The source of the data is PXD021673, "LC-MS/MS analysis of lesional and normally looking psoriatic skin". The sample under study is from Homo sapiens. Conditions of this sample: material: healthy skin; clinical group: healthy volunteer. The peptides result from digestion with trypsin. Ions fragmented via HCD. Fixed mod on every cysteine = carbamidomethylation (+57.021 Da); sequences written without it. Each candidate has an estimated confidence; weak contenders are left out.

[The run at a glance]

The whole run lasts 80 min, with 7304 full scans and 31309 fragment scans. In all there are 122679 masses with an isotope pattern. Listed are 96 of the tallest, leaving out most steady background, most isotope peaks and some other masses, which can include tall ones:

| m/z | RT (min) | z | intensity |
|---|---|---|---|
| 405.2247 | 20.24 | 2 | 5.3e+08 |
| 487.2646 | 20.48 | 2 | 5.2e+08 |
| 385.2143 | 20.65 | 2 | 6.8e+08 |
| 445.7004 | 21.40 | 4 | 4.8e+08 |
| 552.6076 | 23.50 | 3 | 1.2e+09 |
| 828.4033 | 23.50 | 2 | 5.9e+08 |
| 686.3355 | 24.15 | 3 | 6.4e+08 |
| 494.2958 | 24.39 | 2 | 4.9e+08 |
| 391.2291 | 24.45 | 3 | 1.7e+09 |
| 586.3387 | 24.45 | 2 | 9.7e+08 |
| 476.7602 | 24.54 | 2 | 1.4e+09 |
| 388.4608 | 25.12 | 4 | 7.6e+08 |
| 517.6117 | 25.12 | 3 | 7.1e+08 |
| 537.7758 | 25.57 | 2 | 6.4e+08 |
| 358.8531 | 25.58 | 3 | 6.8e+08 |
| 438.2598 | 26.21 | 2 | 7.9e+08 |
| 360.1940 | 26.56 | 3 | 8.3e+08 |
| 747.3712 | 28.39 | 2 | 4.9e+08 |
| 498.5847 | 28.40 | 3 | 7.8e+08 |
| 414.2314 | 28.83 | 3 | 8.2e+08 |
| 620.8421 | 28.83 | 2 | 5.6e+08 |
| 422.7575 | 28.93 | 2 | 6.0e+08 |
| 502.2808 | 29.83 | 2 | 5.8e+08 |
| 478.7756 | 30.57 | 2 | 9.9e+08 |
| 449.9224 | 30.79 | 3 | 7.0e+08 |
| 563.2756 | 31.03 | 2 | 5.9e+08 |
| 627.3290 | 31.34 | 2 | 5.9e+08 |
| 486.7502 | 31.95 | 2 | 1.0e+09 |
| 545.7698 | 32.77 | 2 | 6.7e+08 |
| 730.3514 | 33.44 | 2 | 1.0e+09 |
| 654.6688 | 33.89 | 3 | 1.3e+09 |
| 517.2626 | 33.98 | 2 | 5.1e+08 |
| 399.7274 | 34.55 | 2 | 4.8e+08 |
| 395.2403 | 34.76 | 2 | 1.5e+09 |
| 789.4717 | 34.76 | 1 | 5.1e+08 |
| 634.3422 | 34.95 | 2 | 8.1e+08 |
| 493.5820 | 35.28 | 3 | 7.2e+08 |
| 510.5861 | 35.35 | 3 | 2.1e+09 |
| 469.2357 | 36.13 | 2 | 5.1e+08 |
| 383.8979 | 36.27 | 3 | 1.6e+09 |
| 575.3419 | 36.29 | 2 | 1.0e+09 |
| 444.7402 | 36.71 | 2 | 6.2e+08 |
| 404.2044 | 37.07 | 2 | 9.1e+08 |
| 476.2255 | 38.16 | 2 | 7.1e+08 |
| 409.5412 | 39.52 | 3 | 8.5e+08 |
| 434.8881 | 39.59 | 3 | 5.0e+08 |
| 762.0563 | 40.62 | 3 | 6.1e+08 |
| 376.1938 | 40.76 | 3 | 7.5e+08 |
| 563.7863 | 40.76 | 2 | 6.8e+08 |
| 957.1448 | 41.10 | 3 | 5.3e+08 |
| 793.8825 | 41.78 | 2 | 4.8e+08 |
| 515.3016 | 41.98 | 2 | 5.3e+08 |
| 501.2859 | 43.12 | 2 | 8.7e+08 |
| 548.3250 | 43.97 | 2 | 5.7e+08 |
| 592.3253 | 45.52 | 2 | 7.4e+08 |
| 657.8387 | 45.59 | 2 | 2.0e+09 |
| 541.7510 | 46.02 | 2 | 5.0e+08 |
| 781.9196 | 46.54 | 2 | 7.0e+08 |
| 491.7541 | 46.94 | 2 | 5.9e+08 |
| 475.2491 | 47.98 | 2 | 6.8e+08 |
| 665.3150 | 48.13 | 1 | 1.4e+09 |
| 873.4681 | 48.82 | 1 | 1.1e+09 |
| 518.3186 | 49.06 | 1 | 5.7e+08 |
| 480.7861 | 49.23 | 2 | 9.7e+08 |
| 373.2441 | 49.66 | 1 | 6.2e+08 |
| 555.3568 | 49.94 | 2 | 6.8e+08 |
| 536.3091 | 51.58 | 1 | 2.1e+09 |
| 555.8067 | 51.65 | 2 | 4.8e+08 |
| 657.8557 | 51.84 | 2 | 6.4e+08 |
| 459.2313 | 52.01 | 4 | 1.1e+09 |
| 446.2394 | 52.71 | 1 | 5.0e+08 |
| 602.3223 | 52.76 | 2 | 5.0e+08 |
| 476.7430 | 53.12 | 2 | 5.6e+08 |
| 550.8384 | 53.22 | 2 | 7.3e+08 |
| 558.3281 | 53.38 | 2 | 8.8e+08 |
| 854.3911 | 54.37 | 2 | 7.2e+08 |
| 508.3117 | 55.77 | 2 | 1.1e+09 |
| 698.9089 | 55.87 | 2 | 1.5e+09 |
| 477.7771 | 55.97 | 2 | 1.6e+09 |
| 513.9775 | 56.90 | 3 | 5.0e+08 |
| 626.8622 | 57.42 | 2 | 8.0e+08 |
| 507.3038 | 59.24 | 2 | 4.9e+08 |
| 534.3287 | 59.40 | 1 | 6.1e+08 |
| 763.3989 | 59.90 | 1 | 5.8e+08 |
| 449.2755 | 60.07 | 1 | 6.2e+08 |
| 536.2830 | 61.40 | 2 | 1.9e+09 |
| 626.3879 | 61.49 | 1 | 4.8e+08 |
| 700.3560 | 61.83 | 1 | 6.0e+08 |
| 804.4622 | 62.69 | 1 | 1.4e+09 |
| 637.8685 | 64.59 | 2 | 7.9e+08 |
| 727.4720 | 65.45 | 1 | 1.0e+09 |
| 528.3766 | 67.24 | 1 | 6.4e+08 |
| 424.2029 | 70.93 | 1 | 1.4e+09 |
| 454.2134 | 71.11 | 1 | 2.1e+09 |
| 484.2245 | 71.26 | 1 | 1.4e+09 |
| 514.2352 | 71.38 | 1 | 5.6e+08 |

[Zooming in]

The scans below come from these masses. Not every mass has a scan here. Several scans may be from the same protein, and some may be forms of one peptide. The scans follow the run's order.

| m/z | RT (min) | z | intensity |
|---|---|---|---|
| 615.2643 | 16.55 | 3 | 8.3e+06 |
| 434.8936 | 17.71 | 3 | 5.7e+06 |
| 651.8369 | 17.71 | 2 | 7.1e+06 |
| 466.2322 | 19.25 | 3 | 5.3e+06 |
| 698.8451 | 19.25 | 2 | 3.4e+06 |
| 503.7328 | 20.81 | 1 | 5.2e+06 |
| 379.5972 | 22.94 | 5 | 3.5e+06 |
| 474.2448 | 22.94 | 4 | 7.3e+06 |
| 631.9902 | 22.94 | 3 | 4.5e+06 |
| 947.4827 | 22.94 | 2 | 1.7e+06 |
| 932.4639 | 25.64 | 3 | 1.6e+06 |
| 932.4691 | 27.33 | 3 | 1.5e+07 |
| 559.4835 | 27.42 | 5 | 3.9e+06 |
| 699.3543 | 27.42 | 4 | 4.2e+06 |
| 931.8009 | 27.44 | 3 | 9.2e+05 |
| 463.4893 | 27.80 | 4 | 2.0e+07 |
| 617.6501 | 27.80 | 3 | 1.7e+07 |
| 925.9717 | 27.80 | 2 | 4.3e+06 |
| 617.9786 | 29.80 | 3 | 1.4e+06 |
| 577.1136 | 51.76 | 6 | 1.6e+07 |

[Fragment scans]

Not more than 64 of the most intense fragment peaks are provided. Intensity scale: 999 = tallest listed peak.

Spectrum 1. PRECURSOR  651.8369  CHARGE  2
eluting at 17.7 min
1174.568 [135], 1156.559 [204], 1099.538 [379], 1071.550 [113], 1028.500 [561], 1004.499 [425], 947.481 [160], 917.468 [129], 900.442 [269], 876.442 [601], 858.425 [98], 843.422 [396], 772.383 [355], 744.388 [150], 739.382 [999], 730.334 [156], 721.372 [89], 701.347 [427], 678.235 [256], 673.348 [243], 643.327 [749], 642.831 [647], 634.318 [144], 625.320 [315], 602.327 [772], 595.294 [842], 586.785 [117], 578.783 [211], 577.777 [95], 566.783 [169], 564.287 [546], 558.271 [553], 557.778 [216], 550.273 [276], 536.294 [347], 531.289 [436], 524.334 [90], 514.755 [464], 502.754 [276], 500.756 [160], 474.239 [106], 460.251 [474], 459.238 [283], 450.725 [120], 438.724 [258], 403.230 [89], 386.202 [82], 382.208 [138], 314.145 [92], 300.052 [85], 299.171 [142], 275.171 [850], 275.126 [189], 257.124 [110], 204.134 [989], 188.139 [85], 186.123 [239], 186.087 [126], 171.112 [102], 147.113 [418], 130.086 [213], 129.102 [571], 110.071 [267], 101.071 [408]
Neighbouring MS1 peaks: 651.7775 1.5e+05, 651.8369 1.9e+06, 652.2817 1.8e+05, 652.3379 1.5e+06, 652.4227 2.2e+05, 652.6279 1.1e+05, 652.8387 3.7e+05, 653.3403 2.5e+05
Rank 1: LGQGAHHAAGQAGK (99%)
Source protein: Suprabasin (SBSN, Q6UWP8)
Ions assigned:
y1+: 147.113
y2+: 204.134
y3+: 275.171
y4+: 403.230
y5+: 460.251
y6+: 531.289
y7+: 602.327
y8+: 739.382
y9+: 876.442
y9++: 438.724
y10+: 947.481
y10++: 474.239
y11+: 1004.499
y11++: 502.754
y12++: 566.783
y13++: 595.294
b2+: 171.112
b3+: 299.171
b6+: 564.287
b7+: 701.347
b8+: 772.383
b9+: 843.422
b10+: 900.442
b10++: 450.725
b11+: 1028.500
b11++: 514.755
b12+: 1099.538
b12++: 550.273
b13+: 1156.559
b13++: 578.783
y1-H2O+: 129.102
y1-NH3+: 130.086
y2-H2O+: 186.123
y4-NH3+: 386.202
y12-NH3++: 558.271
y13-NH3++: 586.785
a6+: 536.294
a7+: 673.348
a8+: 744.388
a12+: 1071.550
precursor-H2O++: 642.831
precursor-NH3++: 643.327
int(GQ): 186.087
int(QGA): 257.124
int(HH): 275.126
int(GQGA): 314.145
immonium Q: 101.071
immonium H: 110.071

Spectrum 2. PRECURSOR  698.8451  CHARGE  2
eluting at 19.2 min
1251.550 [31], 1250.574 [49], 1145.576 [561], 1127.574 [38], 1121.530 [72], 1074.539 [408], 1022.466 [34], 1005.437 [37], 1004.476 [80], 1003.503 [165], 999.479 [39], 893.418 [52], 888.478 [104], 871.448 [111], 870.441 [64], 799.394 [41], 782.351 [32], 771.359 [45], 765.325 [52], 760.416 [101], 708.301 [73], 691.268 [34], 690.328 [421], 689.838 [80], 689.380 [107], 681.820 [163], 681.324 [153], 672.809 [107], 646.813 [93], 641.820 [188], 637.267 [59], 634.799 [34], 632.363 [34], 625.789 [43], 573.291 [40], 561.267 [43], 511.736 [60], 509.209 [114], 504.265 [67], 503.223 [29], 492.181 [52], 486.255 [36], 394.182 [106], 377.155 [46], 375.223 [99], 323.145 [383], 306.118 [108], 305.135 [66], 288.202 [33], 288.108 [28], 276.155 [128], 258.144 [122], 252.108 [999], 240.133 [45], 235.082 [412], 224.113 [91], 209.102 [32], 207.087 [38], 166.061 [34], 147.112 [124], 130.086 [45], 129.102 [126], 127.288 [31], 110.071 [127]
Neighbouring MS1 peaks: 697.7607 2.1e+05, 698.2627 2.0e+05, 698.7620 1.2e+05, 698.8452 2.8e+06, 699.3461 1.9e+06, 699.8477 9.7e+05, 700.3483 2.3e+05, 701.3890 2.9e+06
Rank 1: NHAADQAGKEVEK (99%)
Source protein: Suprabasin (SBSN, Q6UWP8)
Ions assigned:
y1+: 147.112
y2+: 276.155
y3+: 375.223
y4+: 504.265
y5+: 632.363
y6+: 689.380
y7+: 760.416
y8+: 888.478
y9+: 1003.503
y10+: 1074.539
y11+: 1145.576
y11++: 573.291
y12++: 641.820
b2+: 252.108
b3+: 323.145
b4+: 394.182
b5+: 509.209
b6+: 637.267
b7+: 708.301
b8+: 765.325
b9+: 893.418
b10+: 1022.466
b10++: 511.736
b11+: 1121.530
b11++: 561.267
b12+: 1250.574
b12++: 625.789
y1-H2O+: 129.102
y1-NH3+: 130.086
y2-H2O+: 258.144
y4-H2O+: 486.255
y8-NH3+: 871.448
y11-H2O+: 1127.574
b2-NH3+: 235.082
b3-H2O+: 305.135
b3-NH3+: 306.118
b4-NH3+: 377.155
b5-NH3+: 492.181
b10-NH3+: 1005.437
b10-NH3++: 503.223
a2+: 224.113
precursor-H2O++: 689.838
precursor-NH3++: 690.328
int(HA): 209.102
immonium H: 110.071

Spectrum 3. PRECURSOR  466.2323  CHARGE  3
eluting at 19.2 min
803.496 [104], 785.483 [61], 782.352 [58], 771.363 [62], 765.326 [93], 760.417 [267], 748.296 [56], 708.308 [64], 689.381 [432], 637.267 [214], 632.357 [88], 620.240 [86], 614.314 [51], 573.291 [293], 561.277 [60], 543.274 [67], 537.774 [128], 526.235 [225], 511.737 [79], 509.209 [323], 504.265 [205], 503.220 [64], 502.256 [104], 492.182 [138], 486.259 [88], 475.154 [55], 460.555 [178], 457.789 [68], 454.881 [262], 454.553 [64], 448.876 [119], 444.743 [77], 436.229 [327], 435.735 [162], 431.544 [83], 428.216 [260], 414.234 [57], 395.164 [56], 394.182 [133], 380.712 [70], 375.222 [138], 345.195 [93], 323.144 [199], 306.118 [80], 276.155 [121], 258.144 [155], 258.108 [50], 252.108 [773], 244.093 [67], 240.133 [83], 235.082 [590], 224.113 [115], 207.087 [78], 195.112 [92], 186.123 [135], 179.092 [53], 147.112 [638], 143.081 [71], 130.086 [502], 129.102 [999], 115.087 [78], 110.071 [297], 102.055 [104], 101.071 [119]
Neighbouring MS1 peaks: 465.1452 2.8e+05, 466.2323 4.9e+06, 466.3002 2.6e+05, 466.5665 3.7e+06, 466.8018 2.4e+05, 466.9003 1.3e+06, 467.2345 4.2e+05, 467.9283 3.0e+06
The same neutral mass as scan 2, in a different charge state and at about the same time. Recurring here: that scan's y1+, y2+, y3+, y4+, y5+, y6+, y7+ and y11++.
Rank 1: NHAADQAGKEVEK (99%)
Source protein: Suprabasin (SBSN, Q6UWP8)
Ions assigned:
y1+: 147.112
y2+: 276.155
y3+: 375.222
y4+: 504.265
y5+: 632.357
y6+: 689.381
y6++: 345.195
y7+: 760.417
y7++: 380.712
y8++: 444.743
y9++: 502.256
y10++: 537.774
y11++: 573.291
y12+++: 428.216
b2+: 252.108
b3+: 323.144
b4+: 394.182
b5+: 509.209
b6+: 637.267
b7+: 708.308
b8+: 765.326
b10++: 511.737
y1-H2O+: 129.102
y1-NH3+: 130.086
y2-H2O+: 258.144
y4-H2O+: 486.259
y8-H2O++: 435.735
y8-NH3++: 436.229
b2-NH3+: 235.082
b3-NH3+: 306.118
b5-NH3+: 492.182
b6-NH3+: 620.240
b8-NH3+: 748.296
b10-NH3++: 503.220
a2+: 224.113
precursor-NH3+++: 460.555
int(AA-CO): 115.087
int(AA): 143.081
int(GK): 186.123
int(DQ): 244.093
int(AAD): 258.108
int(HAAD): 395.164
int(GKEV): 414.234
immonium Q: 101.071
immonium E: 102.055
immonium H: 110.071

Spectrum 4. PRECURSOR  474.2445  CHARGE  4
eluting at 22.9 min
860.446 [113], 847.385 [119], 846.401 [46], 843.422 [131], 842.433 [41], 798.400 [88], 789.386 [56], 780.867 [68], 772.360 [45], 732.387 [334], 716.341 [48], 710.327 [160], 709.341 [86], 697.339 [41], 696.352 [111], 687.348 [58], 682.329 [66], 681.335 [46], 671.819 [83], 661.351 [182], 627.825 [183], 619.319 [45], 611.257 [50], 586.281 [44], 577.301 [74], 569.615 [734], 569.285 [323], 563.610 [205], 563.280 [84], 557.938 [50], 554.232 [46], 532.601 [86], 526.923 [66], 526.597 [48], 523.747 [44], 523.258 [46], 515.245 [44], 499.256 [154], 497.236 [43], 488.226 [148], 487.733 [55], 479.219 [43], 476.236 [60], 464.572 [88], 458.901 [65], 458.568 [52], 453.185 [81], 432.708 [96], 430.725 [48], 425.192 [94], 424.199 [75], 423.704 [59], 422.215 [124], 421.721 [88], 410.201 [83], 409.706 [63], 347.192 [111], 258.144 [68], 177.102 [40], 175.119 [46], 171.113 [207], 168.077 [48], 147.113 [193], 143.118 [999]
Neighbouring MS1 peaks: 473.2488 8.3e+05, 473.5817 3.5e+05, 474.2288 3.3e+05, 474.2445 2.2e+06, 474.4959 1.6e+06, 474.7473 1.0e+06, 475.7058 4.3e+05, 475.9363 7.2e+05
Rank 1: AVQGFHTGVHQAGKEAEK (99%)
Source protein: Suprabasin (SBSN, Q6UWP8)
Ions assigned:
y1+: 147.113
y3+: 347.192
y4+: 476.236
y6+: 661.351
y7+: 732.387
y8+: 860.446
y8++: 430.725
y9++: 499.256
y11++: 577.301
y12++: 627.825
y13++: 696.352
y13+++: 464.572
y15+++: 532.601
b2+: 171.113
y2-H2O+: 258.144
y8-H2O+: 842.433
y8-NH3+: 843.422
y8-H2O++: 421.721
y8-NH3++: 422.215
y13-H2O++: 687.348
a2+: 143.118

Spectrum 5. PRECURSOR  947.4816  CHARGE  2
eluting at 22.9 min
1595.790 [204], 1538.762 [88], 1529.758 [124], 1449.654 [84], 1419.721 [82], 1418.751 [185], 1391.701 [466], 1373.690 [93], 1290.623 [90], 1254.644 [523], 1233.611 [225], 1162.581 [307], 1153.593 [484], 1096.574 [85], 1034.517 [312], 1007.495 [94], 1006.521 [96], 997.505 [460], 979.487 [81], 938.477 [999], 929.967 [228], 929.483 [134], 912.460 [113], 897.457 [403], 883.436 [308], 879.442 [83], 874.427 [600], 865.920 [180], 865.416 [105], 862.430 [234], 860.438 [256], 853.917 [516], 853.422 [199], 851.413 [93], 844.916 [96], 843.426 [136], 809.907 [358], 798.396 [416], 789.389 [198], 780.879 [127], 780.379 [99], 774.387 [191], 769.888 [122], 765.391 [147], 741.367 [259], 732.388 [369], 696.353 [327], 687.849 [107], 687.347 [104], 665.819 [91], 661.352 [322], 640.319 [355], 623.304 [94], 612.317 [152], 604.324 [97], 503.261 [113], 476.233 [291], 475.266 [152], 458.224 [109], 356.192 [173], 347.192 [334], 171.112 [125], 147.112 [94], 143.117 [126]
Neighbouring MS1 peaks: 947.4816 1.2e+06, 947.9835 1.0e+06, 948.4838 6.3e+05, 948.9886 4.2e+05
Same neutral mass as scan 4, in a different charge state and at about the same time. Recurring here: that scan's b2+, y1+, y3+, y4+, y6+, y7+, y8+ and y13++.
Rank 1: AVQGFHTGVHQAGKEAEK (99%)
Source protein: Suprabasin (SBSN, Q6UWP8)
Ions assigned:
y1+: 147.112
y3+: 347.192
y4+: 476.233
y5+: 604.324
y6+: 661.352
y7+: 732.388
y8+: 860.438
y9+: 997.505
y10+: 1096.574
y11+: 1153.593
y12+: 1254.644
y13+: 1391.701
y13++: 696.353
y14+: 1538.762
y14++: 769.888
y15+: 1595.790
y16++: 862.430
b2+: 171.112
b4+: 356.192
b5+: 503.261
b6+: 640.319
b7+: 741.367
b8+: 798.396
b9+: 897.457
b10+: 1034.517
b11+: 1162.581
b12+: 1233.611
b13+: 1290.623
b15++: 774.387
b16++: 809.907
b17++: 874.427
y4-H2O+: 458.224
y8-NH3+: 843.426
y9-H2O+: 979.487
y13-H2O+: 1373.690
y13-H2O++: 687.347
y15-H2O++: 789.389
y16-H2O++: 853.422
y16-NH3++: 853.917
b8-H2O+: 780.379
b9-H2O+: 879.442
b15-H2O+: 1529.758
b15-H2O++: 765.391
b17-H2O++: 865.416
b17-NH3++: 865.920
a2+: 143.117
a5+: 475.266
a10+: 1006.521
precursor-H2O++: 938.477
y13-H2O++ isotope: 687.849

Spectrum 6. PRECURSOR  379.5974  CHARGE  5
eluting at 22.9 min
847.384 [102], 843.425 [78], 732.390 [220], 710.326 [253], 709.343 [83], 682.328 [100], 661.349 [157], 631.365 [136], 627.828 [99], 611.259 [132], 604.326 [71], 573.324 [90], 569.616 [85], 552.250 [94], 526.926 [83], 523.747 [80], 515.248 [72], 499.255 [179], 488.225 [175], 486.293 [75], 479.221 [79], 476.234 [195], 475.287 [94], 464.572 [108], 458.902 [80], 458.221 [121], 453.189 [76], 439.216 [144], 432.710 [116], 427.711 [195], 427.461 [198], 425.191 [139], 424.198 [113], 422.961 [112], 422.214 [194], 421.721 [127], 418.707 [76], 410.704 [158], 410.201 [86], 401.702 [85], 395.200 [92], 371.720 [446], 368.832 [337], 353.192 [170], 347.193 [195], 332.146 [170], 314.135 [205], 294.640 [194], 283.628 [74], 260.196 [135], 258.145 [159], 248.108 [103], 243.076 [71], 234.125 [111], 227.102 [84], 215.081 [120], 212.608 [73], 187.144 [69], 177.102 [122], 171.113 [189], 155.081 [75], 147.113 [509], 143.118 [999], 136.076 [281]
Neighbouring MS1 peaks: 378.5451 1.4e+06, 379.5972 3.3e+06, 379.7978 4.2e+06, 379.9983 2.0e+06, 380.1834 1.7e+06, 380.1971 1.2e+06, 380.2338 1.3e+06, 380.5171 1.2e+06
Same neutral mass as scan 4, at another charge and at about the same time. The peaks in common include that scan's y1+, y3+, y4+, y6+, y7+, y9++, y12++ and y13+++.
Rank 1: AVQGFHTGVHQAGKEAEK (99%)
Source protein: Suprabasin (SBSN, Q6UWP8)
Ions assigned:
y1+: 147.113
y3+: 347.193
y4+: 476.234
y5+: 604.326
y6+: 661.349
y7+: 732.390
y9++: 499.255
y12++: 627.828
y13+++: 464.572
b2+: 171.113
y2-H2O+: 258.145
y4-H2O+: 458.221
y8-NH3+: 843.425
y8-H2O++: 421.721
y8-NH3++: 422.214
a2+: 143.118
int(HTGV): 395.200

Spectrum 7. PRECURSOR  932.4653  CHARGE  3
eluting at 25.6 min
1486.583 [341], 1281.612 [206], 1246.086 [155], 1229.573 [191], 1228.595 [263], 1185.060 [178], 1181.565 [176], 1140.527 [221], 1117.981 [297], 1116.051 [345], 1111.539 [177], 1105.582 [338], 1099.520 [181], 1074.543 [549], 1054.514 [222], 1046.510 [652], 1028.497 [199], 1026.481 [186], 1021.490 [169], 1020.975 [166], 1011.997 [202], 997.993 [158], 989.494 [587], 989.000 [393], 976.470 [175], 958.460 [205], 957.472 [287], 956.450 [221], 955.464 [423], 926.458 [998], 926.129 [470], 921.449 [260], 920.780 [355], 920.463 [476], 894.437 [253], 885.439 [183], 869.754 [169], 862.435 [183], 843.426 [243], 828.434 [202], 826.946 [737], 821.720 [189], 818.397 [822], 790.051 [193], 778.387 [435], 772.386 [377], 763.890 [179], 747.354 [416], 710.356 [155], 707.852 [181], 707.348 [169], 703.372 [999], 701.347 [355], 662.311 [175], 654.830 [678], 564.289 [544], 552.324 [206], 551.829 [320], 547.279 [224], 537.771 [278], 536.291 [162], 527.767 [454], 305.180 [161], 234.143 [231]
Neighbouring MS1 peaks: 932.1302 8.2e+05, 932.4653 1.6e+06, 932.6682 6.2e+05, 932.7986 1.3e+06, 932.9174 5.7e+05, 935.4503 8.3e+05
Rank 1: LGQGAHHAAGQAGKELQNAHN[Deamidated]GVNQASK picked at isotope +1 (90%)
Source protein: Suprabasin (SBSN, Q6UWP8)
Ions assigned:
y2+: 234.143
y3+: 305.180
y5+: 547.279
y7+: 703.372
y8+: 818.397
y9+: 955.464
y10+: 1026.481
y11+: 1140.527
y19++: 976.470
y20++: 1011.997
y22++: 1116.051
y27+++: 894.437
b6+: 564.289
b7+: 701.347
b8+: 772.386
b9+: 843.426
b11+: 1028.497
b12+: 1099.520
b15++: 707.348
b16++: 763.890
b19++: 920.463
b20++: 989.000
b21++: 1046.510
b24++: 1181.565
y14-NH3++: 747.354
a6+: 536.291
precursor-H2O+++: 926.129
precursor-NH3+++: 926.458
b15++ isotope: 707.852
b20++ isotope: 989.494

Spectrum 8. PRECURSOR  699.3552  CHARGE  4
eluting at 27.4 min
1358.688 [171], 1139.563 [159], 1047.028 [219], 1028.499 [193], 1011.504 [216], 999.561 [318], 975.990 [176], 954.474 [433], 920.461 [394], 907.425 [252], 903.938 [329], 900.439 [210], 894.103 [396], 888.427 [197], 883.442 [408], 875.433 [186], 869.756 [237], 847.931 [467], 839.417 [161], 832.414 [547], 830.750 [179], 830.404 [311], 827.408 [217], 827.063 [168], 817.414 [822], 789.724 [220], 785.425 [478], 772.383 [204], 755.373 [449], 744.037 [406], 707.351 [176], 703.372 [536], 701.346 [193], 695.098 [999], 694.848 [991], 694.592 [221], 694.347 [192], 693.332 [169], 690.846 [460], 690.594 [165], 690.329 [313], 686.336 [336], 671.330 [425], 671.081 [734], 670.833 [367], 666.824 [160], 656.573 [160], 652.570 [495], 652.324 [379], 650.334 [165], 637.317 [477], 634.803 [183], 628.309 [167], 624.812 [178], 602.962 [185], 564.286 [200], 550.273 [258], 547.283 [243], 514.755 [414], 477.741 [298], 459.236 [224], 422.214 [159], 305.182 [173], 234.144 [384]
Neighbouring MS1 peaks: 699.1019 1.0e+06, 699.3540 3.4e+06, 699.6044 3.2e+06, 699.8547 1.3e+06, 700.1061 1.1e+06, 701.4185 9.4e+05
Rank 1: LGQGAHHAAGQAGKELQNAHNGVNQASK picked at isotope +1 (99%)
Source protein: Suprabasin (SBSN, Q6UWP8)
Ions assigned:
y2+: 234.144
y3+: 305.182
y5+: 547.283
y7+: 703.372
y8+: 817.414
y9+: 954.474
y9++: 477.741
y11+: 1139.563
y13++: 690.846
y14++: 755.373
y16++: 847.931
y17++: 883.442
y19++: 975.990
y20++: 1011.504
y21++: 1047.028
y22+++: 744.037
y23+++: 789.724
y25+++: 832.414
y26++++: 656.573
y27+++: 894.103
y27++++: 670.833
b6+: 564.286
b7+: 701.346
b8+: 772.383
b9++: 422.214
b10+: 900.439
b11+: 1028.499
b11++: 514.755
b12++: 550.273
b15++: 707.351
b19++: 920.461
b25+++: 830.404
y16-NH3++: 839.417
precursor-H2O++++: 694.592
precursor-NH3++++: 694.848
y27++++ isotope: 671.081
y27++++ 2nd isotope: 671.330
precursor-NH3++++ isotope: 695.098

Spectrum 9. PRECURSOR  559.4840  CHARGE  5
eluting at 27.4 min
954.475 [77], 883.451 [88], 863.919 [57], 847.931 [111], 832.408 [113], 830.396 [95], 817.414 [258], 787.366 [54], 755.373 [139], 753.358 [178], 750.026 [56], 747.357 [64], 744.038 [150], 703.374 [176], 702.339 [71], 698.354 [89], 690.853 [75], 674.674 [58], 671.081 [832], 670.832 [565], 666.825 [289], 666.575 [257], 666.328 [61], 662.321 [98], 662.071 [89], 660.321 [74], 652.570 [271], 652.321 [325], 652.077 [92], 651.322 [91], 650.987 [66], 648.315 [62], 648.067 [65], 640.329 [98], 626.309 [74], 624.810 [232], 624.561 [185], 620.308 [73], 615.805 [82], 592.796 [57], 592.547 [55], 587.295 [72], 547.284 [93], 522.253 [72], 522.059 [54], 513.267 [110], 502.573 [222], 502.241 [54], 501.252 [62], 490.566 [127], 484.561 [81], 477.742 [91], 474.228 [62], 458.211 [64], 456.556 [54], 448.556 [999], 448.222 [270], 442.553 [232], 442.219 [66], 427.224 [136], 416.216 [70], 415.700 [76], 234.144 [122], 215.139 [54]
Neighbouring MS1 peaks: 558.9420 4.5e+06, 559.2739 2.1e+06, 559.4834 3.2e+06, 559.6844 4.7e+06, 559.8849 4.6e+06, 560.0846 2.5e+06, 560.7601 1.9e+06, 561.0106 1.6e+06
Rank 1: LGQGAHHAAGQAGKELQNAHNGVNQASK (99%)
Source protein: Suprabasin (SBSN, Q6UWP8)
Ions assigned:
y2+: 234.144
y5+: 547.284
y7+: 703.374
y8+: 817.414
y9+: 954.475
y9++: 477.742
y10++: 513.267
y13++: 690.853
y14++: 755.373
y16++: 847.931
y17++: 883.451
y19+++: 650.987
y20+++: 674.674
y21+++: 698.354
y22+++: 744.038
y25+++: 832.408
b5+: 427.224
y4-NH3+: 416.216
y19+++ isotope: 651.322

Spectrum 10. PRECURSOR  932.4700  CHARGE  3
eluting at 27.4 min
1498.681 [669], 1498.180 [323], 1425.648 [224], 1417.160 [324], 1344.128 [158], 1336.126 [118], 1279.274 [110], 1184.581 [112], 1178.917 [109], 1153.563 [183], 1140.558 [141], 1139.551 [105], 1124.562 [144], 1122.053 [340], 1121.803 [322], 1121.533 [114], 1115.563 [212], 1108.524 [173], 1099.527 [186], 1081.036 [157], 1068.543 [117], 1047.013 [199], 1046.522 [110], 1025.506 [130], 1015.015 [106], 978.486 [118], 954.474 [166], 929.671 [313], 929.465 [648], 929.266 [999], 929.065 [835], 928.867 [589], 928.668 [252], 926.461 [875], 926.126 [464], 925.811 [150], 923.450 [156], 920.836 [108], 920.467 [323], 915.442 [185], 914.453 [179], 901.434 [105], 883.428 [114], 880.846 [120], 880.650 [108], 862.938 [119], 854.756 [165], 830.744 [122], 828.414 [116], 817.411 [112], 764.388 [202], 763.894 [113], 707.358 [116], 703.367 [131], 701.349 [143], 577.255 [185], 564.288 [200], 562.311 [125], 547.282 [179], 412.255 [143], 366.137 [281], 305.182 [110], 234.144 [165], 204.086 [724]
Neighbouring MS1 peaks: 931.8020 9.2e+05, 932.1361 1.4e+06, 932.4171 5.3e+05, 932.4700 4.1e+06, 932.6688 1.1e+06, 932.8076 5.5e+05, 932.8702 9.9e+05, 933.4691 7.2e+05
Rank 1: LGQGAHHAAGQAGKELQNAHNGVNQASK picked at isotope +2 (90%)
Source protein: Suprabasin (SBSN, Q6UWP8)
Ions assigned:
y2+: 234.144
y3+: 305.182
y5+: 547.282
y7+: 703.367
y8+: 817.411
y9+: 954.474
y10+: 1025.506
y11+: 1139.551
y21++: 1047.013
y22++: 1115.563
b6+: 564.288
b7+: 701.349
b12+: 1099.527
b15++: 707.358
b16++: 763.894
b19++: 920.467
y11-H2O+: 1121.533
b10-NH3+: 883.428
precursor-H2O+++: 925.811
precursor-NH3+++: 926.126
precursor-NH3+++ isotope: 926.461
y11+ isotope: 1140.558

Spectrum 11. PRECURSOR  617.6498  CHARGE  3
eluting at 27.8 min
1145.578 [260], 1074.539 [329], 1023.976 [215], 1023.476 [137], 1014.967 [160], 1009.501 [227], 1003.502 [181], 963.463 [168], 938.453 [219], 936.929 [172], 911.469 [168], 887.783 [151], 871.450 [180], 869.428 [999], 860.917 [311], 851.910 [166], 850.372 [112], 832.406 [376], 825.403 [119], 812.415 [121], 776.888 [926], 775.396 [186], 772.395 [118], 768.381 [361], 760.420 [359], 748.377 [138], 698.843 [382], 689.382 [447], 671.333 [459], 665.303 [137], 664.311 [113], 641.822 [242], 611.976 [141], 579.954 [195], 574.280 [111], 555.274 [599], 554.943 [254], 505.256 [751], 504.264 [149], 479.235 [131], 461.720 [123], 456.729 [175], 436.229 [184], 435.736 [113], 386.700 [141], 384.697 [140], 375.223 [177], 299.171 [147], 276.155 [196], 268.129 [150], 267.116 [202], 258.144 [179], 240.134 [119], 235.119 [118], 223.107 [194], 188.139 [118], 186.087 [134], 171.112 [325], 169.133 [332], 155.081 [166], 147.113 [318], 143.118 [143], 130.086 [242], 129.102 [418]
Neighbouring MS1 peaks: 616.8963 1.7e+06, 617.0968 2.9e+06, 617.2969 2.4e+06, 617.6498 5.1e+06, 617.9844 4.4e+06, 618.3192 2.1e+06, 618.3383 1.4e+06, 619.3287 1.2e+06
Against scan 2, this peptide measures about 454.25 Da heavier. Recurring here: that scan's y3+, y4+, y6+, y7+, y9+, y10+, y11+ and y12++. Shifted by that mass: scan 2's b5+ to 963.463 (b10+ here).
Rank 1: LGQGVNHAADQAGKEVEK (99%)
Source protein: Suprabasin (SBSN, Q6UWP8)
Ions assigned:
y1+: 147.113
y2+: 276.155
y3+: 375.223
y4+: 504.264
y6+: 689.382
y7+: 760.420
y9+: 1003.502
y10+: 1074.539
y11+: 1145.578
y12++: 641.822
y13++: 698.843
y14++: 748.377
y15++: 776.888
y17++: 869.428
y17+++: 579.954
b2+: 171.112
b3+: 299.171
b10+: 963.463
y1-H2O+: 129.102
y1-NH3+: 130.086
y2-H2O+: 258.144
y8-NH3+: 871.450
y8-H2O++: 435.736
y8-NH3++: 436.229
y15-NH3++: 768.381
y16-NH3++: 832.406
y17-NH3++: 860.917
a2+: 143.118
precursor-NH3+++: 611.976
int(GQ): 186.087

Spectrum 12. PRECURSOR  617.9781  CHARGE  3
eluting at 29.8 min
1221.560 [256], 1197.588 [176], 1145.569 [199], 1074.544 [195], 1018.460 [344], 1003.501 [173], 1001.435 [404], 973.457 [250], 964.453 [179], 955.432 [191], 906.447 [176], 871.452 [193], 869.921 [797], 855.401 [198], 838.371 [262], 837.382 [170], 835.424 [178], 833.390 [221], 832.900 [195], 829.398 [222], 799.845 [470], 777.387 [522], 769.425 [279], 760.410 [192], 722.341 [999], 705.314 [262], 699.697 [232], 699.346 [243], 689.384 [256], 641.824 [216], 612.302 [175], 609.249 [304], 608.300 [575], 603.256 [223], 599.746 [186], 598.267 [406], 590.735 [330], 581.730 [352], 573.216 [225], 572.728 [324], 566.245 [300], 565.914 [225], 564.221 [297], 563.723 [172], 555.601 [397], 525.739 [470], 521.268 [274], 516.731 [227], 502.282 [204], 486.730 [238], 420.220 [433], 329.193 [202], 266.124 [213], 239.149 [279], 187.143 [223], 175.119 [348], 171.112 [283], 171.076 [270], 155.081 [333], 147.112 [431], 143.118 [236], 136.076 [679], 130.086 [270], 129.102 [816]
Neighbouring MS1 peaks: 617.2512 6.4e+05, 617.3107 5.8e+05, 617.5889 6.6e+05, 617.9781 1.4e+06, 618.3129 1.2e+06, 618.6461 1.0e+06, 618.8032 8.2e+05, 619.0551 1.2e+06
Relative to scan 11, this peptide measures about 0.98 Da heavier. Shared peaks include that scan's b2+, y1+, y6+, y7+, y9+, y10+, y11+ and y12++. Moved by the same mass, divided by the ion's charge: that scan's b10+ to 964.453, y13++ to 699.346, y15++ to 777.387, y17++ to 869.921.
Rank 1: LGQGVN[Deamidated]HAADQAGKEVEK (95%)
Source protein: Suprabasin (SBSN, Q6UWP8)
Ions assigned:
y1+: 147.112
y6+: 689.384
y7+: 760.410
y9+: 1003.501
y10+: 1074.544
y11+: 1145.569
y12++: 641.824
y13++: 699.346
y15++: 777.387
y17++: 869.921
b2+: 171.112
b10+: 964.453
y1-H2O+: 129.102
y1-NH3+: 130.086
y8-NH3+: 871.452
y16-NH3++: 832.900
a2+: 143.118
precursor-NH3+++: 612.302

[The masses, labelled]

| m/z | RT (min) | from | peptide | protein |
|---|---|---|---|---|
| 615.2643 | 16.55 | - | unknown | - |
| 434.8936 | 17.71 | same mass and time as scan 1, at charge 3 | LGQGAHHAAGQAGK | SBSN |
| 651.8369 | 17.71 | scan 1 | LGQGAHHAAGQAGK | SBSN |
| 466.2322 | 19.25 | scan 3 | NHAADQAGKEVEK | SBSN |
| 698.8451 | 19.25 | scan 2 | NHAADQAGKEVEK | SBSN |
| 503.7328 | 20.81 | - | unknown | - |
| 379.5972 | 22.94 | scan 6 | AVQGFHTGVHQAGKEAEK | SBSN |
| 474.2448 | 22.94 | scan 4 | AVQGFHTGVHQAGKEAEK | SBSN |
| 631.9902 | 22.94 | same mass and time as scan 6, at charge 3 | AVQGFHTGVHQAGKEAEK | SBSN |
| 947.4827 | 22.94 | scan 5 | AVQGFHTGVHQAGKEAEK | SBSN |
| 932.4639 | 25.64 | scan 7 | LGQGAHHAAGQAGKELQNAHN[Deamidated]GVNQASK picked at isotope +1 | SBSN |
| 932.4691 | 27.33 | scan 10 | LGQGAHHAAGQAGKELQNAHNGVNQASK picked at isotope +2 | SBSN |
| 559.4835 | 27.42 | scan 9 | LGQGAHHAAGQAGKELQNAHNGVNQASK | SBSN |
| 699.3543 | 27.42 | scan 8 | LGQGAHHAAGQAGKELQNAHNGVNQASK picked at isotope +1 | SBSN |
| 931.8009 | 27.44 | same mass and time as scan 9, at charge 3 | LGQGAHHAAGQAGKELQNAHNGVNQASK | SBSN |
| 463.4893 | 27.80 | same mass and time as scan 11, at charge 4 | LGQGVNHAADQAGKEVEK | SBSN |
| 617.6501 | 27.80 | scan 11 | LGQGVNHAADQAGKEVEK | SBSN |
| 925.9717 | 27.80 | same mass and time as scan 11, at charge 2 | LGQGVNHAADQAGKEVEK | SBSN |
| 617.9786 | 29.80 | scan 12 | LGQGVN[Deamidated]HAADQAGKEVEK | SBSN |
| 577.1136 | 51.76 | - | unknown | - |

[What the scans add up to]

- Scans 1, 2, 3, 4, 5, 6, 7, 8, 9, 10, 11 and 12: 5 peptides of Suprabasin (SBSN, Q6UWP8). These scans cover residues 476-539 of its 590 residues.